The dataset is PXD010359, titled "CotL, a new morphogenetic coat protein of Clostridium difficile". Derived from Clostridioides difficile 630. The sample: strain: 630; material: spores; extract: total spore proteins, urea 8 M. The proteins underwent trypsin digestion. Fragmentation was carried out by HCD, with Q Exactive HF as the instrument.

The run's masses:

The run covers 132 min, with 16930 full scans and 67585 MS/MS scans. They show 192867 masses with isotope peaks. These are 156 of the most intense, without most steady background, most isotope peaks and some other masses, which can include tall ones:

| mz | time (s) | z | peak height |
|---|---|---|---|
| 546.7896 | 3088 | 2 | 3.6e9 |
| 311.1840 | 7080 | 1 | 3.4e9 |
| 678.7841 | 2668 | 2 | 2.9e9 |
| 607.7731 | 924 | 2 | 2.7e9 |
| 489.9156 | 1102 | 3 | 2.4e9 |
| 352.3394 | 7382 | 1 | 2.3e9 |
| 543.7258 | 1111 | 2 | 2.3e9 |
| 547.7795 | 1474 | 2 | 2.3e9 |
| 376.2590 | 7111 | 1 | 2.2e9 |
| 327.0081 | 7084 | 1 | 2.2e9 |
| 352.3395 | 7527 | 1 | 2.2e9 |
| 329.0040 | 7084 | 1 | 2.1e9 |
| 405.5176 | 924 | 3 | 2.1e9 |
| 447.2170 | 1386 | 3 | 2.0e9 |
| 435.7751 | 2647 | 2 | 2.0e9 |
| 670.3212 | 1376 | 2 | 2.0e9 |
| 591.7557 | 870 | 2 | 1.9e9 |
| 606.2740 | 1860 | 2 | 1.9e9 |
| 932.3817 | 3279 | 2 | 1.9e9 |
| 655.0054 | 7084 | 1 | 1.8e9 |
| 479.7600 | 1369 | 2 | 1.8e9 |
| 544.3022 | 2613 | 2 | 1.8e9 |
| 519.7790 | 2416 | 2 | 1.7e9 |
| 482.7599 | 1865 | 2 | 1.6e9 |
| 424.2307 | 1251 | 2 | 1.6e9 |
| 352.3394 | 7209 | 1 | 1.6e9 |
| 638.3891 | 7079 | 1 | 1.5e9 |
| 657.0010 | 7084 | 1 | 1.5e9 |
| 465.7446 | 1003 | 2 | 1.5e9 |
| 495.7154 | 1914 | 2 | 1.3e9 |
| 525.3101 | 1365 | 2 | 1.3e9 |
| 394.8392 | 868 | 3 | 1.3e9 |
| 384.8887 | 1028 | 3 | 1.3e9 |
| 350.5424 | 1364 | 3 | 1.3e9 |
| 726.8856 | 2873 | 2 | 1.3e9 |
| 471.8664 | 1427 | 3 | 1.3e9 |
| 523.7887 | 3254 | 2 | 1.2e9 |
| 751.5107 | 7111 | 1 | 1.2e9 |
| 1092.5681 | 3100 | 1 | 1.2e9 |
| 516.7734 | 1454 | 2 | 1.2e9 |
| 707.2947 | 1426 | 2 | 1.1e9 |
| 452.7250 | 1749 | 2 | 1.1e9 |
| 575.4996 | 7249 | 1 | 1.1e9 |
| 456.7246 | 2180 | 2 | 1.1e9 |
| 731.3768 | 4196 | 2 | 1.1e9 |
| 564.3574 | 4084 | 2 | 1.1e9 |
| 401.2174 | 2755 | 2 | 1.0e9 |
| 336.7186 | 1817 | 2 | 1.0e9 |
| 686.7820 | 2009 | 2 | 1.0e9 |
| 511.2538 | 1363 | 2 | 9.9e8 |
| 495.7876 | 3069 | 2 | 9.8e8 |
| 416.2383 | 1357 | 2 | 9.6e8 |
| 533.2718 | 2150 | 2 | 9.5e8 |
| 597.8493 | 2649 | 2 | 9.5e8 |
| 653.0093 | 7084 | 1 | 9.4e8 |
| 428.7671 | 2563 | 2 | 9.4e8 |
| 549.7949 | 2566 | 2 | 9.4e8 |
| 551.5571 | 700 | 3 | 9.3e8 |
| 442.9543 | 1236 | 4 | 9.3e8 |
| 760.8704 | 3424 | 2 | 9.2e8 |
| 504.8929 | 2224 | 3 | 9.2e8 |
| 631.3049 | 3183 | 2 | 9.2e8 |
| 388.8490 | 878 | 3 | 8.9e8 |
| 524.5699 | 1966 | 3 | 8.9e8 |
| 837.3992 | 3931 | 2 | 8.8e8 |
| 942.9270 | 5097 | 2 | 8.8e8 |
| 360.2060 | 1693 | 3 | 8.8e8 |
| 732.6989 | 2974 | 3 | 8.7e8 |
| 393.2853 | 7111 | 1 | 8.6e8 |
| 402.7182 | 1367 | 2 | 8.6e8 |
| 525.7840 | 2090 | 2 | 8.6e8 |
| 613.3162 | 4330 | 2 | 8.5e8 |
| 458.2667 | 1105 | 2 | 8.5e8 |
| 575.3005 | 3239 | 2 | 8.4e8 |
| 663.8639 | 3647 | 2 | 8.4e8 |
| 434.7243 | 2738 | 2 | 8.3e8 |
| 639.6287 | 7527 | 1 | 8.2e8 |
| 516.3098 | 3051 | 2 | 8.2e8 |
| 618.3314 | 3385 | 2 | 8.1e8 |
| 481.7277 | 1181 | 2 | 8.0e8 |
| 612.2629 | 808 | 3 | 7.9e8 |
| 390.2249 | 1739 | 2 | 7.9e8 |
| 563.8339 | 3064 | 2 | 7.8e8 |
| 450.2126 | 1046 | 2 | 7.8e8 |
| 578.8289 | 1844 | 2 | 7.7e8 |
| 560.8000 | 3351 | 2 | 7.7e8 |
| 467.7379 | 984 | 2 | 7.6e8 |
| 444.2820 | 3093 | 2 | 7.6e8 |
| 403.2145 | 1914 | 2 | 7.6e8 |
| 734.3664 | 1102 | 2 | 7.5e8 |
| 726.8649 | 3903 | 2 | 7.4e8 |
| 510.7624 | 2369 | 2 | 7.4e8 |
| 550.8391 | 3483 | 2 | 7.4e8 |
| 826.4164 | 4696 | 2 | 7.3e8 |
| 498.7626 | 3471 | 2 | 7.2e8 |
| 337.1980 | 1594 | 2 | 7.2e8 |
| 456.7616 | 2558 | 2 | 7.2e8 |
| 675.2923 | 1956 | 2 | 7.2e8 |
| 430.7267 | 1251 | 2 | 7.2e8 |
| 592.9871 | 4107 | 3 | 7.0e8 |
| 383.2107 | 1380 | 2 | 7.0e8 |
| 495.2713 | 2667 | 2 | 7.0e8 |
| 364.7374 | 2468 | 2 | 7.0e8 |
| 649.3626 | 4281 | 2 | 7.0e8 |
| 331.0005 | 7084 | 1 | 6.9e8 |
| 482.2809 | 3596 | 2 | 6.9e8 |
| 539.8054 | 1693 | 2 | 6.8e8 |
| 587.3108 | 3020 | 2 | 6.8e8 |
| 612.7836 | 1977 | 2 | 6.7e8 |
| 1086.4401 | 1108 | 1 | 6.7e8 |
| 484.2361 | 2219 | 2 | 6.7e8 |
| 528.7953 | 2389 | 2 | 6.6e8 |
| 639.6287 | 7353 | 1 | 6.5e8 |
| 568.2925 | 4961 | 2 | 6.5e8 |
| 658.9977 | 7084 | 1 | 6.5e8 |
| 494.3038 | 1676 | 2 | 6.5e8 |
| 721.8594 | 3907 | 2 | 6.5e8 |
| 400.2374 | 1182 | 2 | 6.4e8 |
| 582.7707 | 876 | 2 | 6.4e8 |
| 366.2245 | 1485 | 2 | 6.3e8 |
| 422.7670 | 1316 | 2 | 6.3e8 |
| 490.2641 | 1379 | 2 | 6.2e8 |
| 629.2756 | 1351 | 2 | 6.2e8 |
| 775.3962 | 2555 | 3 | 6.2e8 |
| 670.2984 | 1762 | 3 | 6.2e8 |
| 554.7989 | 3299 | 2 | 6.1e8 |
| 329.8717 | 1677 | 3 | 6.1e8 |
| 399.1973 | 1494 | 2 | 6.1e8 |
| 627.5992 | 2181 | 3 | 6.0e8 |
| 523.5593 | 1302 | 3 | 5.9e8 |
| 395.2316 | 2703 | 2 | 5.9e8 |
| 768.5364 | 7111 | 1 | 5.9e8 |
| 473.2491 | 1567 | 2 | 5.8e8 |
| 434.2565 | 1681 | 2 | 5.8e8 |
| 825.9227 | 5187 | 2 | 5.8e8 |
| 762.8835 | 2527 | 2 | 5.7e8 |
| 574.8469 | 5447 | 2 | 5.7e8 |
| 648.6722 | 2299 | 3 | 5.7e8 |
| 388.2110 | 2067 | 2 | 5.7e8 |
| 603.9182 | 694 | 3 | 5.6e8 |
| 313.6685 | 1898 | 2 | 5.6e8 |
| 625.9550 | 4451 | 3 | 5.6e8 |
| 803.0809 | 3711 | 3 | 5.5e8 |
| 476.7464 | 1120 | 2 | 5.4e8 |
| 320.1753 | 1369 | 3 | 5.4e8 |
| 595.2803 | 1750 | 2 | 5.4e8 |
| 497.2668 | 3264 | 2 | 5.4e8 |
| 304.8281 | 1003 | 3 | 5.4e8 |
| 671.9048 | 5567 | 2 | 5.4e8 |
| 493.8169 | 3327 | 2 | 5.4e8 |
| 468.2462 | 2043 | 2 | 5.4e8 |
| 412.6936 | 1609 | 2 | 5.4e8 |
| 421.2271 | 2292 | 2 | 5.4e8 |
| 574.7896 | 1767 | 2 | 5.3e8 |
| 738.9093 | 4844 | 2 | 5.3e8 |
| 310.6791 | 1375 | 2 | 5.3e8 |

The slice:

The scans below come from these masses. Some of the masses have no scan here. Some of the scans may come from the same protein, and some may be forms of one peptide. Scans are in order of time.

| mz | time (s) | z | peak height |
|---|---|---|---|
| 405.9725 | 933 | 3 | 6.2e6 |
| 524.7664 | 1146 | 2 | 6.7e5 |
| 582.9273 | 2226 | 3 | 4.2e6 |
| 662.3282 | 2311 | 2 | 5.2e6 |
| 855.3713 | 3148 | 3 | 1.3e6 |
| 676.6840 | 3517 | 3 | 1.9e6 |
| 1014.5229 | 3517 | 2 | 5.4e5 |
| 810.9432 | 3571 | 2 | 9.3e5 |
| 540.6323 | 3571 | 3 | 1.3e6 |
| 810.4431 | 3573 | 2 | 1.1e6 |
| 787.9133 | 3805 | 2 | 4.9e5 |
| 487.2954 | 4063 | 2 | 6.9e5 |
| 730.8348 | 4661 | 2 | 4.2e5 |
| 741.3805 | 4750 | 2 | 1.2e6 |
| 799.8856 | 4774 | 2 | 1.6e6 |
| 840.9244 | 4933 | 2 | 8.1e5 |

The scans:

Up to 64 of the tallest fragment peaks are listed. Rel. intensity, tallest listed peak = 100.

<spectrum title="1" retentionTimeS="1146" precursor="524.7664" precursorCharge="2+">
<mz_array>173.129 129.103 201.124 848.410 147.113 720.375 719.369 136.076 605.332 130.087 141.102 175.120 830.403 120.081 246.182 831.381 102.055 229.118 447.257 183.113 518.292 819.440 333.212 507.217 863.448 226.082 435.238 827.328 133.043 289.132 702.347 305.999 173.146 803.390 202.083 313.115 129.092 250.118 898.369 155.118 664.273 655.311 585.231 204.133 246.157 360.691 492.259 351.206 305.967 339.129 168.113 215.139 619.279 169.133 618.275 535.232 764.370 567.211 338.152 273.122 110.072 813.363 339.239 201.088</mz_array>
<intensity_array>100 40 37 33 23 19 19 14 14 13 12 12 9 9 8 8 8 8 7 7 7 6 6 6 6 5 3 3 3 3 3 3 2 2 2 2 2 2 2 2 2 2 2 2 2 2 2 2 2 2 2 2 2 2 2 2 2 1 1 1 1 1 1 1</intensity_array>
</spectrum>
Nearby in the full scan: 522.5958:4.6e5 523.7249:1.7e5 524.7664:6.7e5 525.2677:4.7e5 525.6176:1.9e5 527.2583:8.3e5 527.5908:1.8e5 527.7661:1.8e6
Top hit: SLENSANSVK
Estimated probability: 99%
Other candidates: none in contention
Fragment assignments: 102.06 is E immonium, 129.10 is y1-H2O, 130.09 is y1-NH3, 147.11 is y1, 173.13 is a2, 183.11 is b2-H2O, 201.12 is b2, 202.08 is int NS, 246.18 is y2, 273.12 is int NSA, 333.21 is y3, 447.26 is y4, 518.29 is y5, 605.33 is y6, 702.35 is y7-NH3, 719.37 is y7, 830.40 is y8-H2O, 831.38 is y8-NH3, 848.41 is y8

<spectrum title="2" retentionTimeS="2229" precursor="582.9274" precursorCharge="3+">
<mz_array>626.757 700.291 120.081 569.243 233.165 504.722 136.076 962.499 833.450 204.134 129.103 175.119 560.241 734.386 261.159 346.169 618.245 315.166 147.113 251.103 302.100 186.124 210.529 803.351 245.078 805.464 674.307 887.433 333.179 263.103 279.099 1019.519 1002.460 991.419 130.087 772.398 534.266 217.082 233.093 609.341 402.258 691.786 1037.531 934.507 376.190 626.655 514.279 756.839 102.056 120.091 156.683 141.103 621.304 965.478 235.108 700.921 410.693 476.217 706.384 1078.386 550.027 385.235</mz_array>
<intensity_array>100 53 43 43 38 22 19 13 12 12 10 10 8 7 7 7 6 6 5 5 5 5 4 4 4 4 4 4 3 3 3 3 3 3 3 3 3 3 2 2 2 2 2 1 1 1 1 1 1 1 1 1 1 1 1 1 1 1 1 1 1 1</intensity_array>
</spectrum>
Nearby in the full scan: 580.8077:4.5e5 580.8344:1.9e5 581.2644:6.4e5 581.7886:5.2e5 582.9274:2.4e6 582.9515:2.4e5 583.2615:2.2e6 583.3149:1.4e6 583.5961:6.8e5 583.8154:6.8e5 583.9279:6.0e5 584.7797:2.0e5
Top hit: unassigned

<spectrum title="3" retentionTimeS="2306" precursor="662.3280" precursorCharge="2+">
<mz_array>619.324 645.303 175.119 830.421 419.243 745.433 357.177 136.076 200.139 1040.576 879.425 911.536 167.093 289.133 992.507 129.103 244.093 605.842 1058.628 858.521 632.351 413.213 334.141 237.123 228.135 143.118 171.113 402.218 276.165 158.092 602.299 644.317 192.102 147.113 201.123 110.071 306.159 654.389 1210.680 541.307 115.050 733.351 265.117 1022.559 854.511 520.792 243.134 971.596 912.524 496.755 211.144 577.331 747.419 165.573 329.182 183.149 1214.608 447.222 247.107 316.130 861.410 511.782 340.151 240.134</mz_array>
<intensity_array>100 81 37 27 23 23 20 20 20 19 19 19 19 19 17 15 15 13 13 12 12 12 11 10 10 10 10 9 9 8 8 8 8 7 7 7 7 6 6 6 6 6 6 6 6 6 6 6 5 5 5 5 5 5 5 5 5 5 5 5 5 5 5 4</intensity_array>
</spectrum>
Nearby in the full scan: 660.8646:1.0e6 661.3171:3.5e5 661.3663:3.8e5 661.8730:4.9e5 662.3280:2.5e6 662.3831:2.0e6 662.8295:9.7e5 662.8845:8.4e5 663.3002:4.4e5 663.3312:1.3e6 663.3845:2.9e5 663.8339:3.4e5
Top hit: not identified
Seems to contain ions of: IGIEGSILKHEK [z=2] - 147.11 is y1, 171.11 is b2, 413.21 is y3, 541.31 is y4, 654.39 is y5, 854.51 is y7, 911.54 is y8, 1040.58 is y9, 1210.68 is y11

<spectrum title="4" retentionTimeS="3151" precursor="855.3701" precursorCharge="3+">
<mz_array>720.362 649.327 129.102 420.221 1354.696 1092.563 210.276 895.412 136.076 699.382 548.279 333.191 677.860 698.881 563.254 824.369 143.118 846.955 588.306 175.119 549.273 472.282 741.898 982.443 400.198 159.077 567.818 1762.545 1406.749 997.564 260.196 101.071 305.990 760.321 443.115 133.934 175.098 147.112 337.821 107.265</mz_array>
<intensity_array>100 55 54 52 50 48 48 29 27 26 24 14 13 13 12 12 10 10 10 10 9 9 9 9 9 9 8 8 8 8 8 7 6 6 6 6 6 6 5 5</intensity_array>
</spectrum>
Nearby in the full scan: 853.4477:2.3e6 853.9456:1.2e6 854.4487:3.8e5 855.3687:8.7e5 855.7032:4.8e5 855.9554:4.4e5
Top hit: none found

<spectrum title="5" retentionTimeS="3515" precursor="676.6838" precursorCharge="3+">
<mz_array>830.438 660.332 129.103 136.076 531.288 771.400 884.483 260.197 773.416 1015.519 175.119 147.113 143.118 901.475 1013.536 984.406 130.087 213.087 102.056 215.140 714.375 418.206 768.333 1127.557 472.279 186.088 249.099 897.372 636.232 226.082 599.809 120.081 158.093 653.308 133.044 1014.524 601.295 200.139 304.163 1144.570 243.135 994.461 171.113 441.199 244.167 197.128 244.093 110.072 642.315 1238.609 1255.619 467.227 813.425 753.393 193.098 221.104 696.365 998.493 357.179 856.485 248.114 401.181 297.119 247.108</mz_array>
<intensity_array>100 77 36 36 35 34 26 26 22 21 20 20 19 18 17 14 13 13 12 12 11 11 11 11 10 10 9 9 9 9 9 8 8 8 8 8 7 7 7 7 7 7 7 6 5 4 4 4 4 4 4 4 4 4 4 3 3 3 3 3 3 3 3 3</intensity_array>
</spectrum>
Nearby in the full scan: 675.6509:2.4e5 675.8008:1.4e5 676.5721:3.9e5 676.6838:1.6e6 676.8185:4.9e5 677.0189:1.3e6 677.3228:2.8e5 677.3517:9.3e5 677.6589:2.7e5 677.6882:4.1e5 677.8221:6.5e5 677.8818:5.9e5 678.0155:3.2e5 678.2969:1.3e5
Top hit: KANTEGLGLENAGIELNER
Estimated probability: 99%
Other candidates: none in contention
Fragment assignments: 102.06 is E immonium, 143.12 is int GL-CO, 158.09 is y1-NH3, 171.11 is int GL, 175.12 is y1, 186.09 is int AN, 200.14 is b2, 215.14 is int LE-CO, 226.08 is int EN-H2O, 243.14 is int LE, 244.09 is int EN, 304.16 is y2, 357.18 is int LEN, 401.18 is y3-NH3, 418.21 is y3, 531.29 is y4, 599.81 is b12²⁺, 601.30 is b6, 642.32 is y5-H2O, 660.33 is y5, 696.37 is b7-H2O, 714.38 is b7, 753.39 is b8-H2O, 771.40 is b8, 773.42 is y6, 830.44 is y7, 856.49 is a9, 884.48 is b9, 901.48 is y8, 998.49 is y9-NH3, 1013.54 is b10, 1014.52 is parent²⁺, 1015.52 is y9, 1127.56 is b11, 1144.57 is y10, 1238.61 is b13-NH3, 1255.62 is b13

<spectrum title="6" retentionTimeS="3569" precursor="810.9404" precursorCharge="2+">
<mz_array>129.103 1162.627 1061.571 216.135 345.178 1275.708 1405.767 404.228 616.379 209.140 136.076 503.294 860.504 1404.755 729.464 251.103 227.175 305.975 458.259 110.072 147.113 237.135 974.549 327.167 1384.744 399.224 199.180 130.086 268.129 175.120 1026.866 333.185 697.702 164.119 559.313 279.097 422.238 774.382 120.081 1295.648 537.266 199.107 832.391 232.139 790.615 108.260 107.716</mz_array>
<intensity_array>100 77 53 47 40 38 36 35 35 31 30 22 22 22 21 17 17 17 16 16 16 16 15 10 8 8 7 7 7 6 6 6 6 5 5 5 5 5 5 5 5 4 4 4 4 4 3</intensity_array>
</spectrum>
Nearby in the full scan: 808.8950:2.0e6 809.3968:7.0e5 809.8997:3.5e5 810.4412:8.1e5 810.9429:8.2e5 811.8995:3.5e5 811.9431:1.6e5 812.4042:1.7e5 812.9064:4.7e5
Top hit: SKELTSNMILVATGR selected as M+1
Estimated probability: 99%
Other candidates: none in contention
Fragment assignments: 175.12 is y1, 199.11 is b2-NH3, 199.18 is int IL-CO, 216.14 is b2, 227.18 is int IL, 232.14 is y2, 327.17 is b3-H2O, 333.19 is y3, 345.18 is b3, 404.23 is y4, 422.24 is y8-NH3²⁺, 458.26 is b4, 503.29 is y5, 559.31 is b5, 616.38 is y6, 729.46 is y7, 860.50 is y8, 974.55 is y9, 1061.57 is y10, 1162.63 is y11, 1275.71 is y12, 1404.76 is y13, 1405.77 is y13 isotope

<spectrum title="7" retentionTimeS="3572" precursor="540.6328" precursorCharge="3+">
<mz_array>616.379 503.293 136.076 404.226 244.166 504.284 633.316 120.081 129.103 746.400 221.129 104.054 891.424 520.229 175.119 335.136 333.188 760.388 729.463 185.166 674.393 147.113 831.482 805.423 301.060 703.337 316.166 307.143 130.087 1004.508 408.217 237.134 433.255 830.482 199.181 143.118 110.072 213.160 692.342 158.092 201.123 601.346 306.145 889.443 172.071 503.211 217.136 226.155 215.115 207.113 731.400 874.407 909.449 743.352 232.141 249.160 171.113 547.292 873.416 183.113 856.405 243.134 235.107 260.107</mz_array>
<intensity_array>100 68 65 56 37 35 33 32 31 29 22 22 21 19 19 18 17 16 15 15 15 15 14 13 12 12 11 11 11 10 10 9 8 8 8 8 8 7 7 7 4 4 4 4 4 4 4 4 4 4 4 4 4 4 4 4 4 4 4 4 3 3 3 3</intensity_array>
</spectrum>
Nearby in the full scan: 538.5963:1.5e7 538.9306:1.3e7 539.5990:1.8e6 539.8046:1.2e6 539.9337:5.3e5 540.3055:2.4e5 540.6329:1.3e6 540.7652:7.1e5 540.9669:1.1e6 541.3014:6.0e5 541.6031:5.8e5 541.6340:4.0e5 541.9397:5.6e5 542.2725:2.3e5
Top hit: SKELTSNMILVATGR
Estimated probability: 95%
Other candidates: none in contention
Fragment assignments: 104.05 is M immonium, 158.09 is y1-NH3, 175.12 is y1, 215.12 is y2-NH3, 232.14 is y2, 316.17 is y3-NH3, 333.19 is y3, 404.23 is y4, 503.29 is y5, 616.38 is y6, 729.46 is y7, 743.35 is b7-NH3, 760.39 is b7, 873.42 is b8-H2O, 874.41 is b8-NH3, 891.42 is b8, 1004.51 is b9

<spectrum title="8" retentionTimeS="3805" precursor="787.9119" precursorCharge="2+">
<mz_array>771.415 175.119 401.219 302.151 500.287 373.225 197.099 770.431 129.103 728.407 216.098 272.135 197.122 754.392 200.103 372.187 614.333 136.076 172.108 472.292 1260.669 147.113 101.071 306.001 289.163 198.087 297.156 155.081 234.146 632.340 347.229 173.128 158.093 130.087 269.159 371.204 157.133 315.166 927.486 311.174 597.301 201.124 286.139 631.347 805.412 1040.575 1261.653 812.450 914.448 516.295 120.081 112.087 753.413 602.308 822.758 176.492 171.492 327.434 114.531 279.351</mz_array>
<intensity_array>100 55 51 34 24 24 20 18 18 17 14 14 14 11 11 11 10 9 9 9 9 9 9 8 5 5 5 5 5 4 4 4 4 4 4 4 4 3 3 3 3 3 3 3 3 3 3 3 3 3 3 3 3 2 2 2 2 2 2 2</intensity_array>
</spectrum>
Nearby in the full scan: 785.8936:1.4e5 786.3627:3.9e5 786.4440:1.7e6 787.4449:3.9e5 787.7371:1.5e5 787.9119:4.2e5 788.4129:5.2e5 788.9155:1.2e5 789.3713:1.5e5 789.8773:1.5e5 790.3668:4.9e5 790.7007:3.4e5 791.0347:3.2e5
Top hit: none found

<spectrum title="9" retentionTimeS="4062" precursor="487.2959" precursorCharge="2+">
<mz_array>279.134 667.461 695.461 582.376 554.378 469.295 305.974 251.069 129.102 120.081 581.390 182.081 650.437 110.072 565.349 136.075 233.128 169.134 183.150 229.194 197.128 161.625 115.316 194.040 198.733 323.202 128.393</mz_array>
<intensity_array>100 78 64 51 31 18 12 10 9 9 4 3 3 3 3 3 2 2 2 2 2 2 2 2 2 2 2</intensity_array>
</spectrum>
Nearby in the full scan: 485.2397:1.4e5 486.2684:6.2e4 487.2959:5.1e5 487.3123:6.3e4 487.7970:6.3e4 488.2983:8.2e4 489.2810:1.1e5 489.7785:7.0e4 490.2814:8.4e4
Top hit: RIAQLLPY
Estimated probability: 98%
Other candidates: none in contention
Fragment assignments: 136.08 is Y immonium, 182.08 is y1, 279.13 is y2, 469.30 is b4, 554.38 is a5, 565.35 is b5-NH3, 582.38 is b5, 667.46 is a6, 695.46 is b6

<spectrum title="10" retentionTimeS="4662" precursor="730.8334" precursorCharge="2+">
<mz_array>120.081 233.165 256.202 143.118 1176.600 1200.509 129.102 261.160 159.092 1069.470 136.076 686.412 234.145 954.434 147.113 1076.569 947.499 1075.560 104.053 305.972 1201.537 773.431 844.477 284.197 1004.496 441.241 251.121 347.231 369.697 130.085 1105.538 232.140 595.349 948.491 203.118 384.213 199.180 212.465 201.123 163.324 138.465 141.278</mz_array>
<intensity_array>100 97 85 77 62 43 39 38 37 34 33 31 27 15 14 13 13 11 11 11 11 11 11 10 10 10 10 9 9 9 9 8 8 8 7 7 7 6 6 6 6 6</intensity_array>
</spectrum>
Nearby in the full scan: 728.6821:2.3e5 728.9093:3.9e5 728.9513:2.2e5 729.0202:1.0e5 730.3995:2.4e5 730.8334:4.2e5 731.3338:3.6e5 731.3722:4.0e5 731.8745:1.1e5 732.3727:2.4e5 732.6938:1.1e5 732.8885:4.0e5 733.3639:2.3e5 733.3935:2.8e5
Top hit: LFMDDDEFTLSK
Estimated probability: 98%
Other candidates: none in contention
Fragment assignments: 104.05 is M immonium, 120.08 is F immonium, 129.10 is y1-H2O, 130.09 is y1-NH3, 147.11 is y1, 201.12 is int LS, 233.17 is a2, 234.15 is y2, 261.16 is b2, 347.23 is y3, 595.35 is y5, 954.43 is y8, 1069.47 is y9, 1200.51 is y10

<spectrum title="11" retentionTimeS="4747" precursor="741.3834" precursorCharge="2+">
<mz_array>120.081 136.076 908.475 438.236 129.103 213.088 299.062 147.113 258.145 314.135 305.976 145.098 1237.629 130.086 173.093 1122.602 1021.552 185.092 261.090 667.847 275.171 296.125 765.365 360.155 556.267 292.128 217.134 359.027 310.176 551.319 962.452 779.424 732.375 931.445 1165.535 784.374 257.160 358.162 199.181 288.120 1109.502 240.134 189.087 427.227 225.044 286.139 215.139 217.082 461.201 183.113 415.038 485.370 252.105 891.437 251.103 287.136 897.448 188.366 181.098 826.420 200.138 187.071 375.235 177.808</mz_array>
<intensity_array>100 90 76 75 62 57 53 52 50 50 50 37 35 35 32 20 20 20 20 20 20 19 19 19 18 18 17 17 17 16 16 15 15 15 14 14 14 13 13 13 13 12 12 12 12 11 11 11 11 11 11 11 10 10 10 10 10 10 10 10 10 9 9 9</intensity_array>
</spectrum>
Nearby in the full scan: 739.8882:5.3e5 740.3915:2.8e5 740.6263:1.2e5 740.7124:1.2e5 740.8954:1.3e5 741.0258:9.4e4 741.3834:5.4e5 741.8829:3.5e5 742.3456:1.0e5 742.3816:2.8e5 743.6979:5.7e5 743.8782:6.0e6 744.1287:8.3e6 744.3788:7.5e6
Top hit: FPDTIEEVIYQK
Estimated probability: 99%
Other candidates: none in contention
Fragment assignments: 120.08 is F immonium, 129.10 is y1-H2O, 130.09 is y1-NH3, 136.08 is Y immonium, 147.11 is y1, 185.09 is int PD-CO, 189.09 is int DT-CO, 213.09 is int PD, 215.14 is int TI, 217.08 is int DT, 217.13 is a2, 257.16 is y2-H2O, 258.15 is y2-NH3, 275.17 is y2, 292.13 is int YQ, 296.13 is int PDT-H2O, 314.14 is int PDT, 358.16 is int EEV, 360.16 is b3, 438.24 is y3, 461.20 is b4, 551.32 is y4, 556.27 is b5-H2O, 667.85 is y11²⁺, 732.38 is parent-H2O²⁺, 779.42 is y6, 891.44 is y7-NH3, 908.48 is y7, 931.45 is b8, 1021.55 is y8, 1122.60 is y9, 1237.63 is y10

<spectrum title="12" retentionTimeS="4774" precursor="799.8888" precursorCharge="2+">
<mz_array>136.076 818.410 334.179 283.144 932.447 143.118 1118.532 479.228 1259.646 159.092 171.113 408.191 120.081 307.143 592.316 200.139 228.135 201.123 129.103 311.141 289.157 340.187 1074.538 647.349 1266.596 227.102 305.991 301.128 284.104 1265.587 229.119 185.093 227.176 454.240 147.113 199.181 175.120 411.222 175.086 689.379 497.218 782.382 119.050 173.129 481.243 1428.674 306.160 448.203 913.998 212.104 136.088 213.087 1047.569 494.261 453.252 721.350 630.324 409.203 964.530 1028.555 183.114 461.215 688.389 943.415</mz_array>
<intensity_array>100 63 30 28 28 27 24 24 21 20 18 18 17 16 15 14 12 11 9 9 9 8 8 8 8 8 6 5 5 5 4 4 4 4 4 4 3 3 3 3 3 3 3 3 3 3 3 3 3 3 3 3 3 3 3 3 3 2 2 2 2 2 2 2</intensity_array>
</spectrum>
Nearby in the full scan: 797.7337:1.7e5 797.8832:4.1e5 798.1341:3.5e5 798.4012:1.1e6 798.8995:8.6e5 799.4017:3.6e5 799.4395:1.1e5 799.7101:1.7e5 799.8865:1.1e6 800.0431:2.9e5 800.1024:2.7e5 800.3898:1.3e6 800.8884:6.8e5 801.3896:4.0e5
Top hit: AVYFWNPEIATC[Carbamidomethyl]K
Estimated probability: 99%
Other candidates: none in contention
Fragment assignments: 120.08 is F immonium, 129.10 is y1-H2O, 136.08 is Y immonium, 143.12 is a2, 147.11 is y1, 159.09 is W immonium, 171.11 is b2, 212.10 is int NP, 227.10 is int PE, 283.14 is int YF-CO, 301.13 is int WN, 307.14 is y2, 311.14 is int YF, 334.18 is b3, 340.19 is int PEI, 408.19 is y3, 411.22 is int PEIA, 453.25 is a4, 461.22 is y4-H2O, 479.23 is y4, 481.24 is b4, 497.22 is int YFW, 592.32 is y5, 721.35 is y6, 818.41 is y7, 932.45 is y8, 1118.53 is y9, 1265.59 is y10, 1428.67 is y11

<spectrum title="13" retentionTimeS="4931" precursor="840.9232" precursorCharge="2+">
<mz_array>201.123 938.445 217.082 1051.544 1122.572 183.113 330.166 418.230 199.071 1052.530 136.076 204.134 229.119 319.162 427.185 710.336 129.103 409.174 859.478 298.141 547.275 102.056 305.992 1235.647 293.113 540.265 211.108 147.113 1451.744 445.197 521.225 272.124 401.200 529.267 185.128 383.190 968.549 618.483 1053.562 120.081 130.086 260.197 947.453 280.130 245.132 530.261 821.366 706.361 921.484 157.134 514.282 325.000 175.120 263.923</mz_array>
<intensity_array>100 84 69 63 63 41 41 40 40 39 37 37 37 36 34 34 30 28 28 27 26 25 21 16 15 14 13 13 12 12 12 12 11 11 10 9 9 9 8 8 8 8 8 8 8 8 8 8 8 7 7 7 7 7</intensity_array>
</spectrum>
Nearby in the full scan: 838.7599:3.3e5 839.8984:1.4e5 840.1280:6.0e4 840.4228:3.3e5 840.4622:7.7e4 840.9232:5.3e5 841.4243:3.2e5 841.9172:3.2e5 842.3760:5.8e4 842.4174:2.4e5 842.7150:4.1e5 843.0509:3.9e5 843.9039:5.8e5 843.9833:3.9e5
Top hit: EVSELAIVEYEVDGK selected as M+1
Estimated probability: 99%
Other candidates: none in contention
Fragment assignments: 102.06 is a1, 129.10 is y1-H2O, 130.09 is y1-NH3, 136.08 is Y immonium, 147.11 is y1, 157.13 is int LA-CO, 185.13 is int LA, 199.07 is int SE-H2O, 201.12 is a2, 204.13 is y2, 211.11 is b2-H2O, 217.08 is int SE, 229.12 is b2, 272.12 is int VDG, 293.11 is int EY, 298.14 is b3-H2O, 319.16 is y3, 330.17 is int SEL, 401.20 is y4-NH3, 418.23 is y4, 427.19 is b4-H2O, 445.20 is b4, 521.23 is int VEYE, 529.27 is y5-H2O, 540.27 is b5-H2O, 547.28 is y5, 710.34 is y6, 821.37 is y7-H2O, 938.45 is y8, 1051.54 is y9, 1122.57 is y10, 1235.65 is y11, 1451.74 is y13

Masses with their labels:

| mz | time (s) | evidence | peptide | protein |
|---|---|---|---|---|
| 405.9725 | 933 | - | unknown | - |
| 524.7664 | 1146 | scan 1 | SLENSANSVK | Pyridine nucleotide-disulphide oxidoreductase, class I (Q184K0) |
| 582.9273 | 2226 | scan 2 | unknown | - |
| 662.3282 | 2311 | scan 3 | unknown | - |
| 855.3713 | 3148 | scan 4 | unknown | - |
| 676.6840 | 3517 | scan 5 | KANTEGLGLENAGIELNER | Pyridine nucleotide-disulphide oxidoreductase, class I (Q184K0) |
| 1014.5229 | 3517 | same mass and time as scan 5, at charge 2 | KANTEGLGLENAGIELNER | Pyridine nucleotide-disulphide oxidoreductase, class I (Q184K0) |
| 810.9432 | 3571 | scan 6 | SKELTSNMILVATGR selected as M+1 | Pyridine nucleotide-disulphide oxidoreductase, class I (Q184K0) |
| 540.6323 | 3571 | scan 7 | SKELTSNMILVATGR | Pyridine nucleotide-disulphide oxidoreductase, class I (Q184K0) |
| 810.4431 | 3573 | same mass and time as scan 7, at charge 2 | SKELTSNMILVATGR | Pyridine nucleotide-disulphide oxidoreductase, class I (Q184K0) |
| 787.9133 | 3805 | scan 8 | unknown | - |
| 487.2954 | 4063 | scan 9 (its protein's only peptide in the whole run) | RIAQLLPY | rpmI (rests on one peptide) |
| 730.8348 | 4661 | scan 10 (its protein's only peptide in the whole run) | LFMDDDEFTLSK | Transcriptional regulator, HTH-type (Q186U2) (rests on one peptide) |
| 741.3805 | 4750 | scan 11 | FPDTIEEVIYQK | Spore cortex-lytic hydrolase (Q181G4) |
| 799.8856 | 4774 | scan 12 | AVYFWNPEIATC[Carbamidomethyl]K | Spore cortex-lytic hydrolase (Q181G4) |
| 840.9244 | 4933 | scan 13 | EVSELAIVEYEVDGK selected as M+1 | Pyridine nucleotide-disulphide oxidoreductase, class I (Q184K0) |

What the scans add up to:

- Scans 1, 5, 6, 7 and 13: 4 peptides of Pyridine nucleotide-disulphide oxidoreductase, class I (CD630_30090, Q184K0). These scans cover residues 54-63 and 240-288 of its 462 residues.
- Scans 11 and 12: 2 peptides of Spore cortex-lytic hydrolase (CD630_35630, Q181G4). These scans cover residues 91-102 and 138-150 of its 168 residues.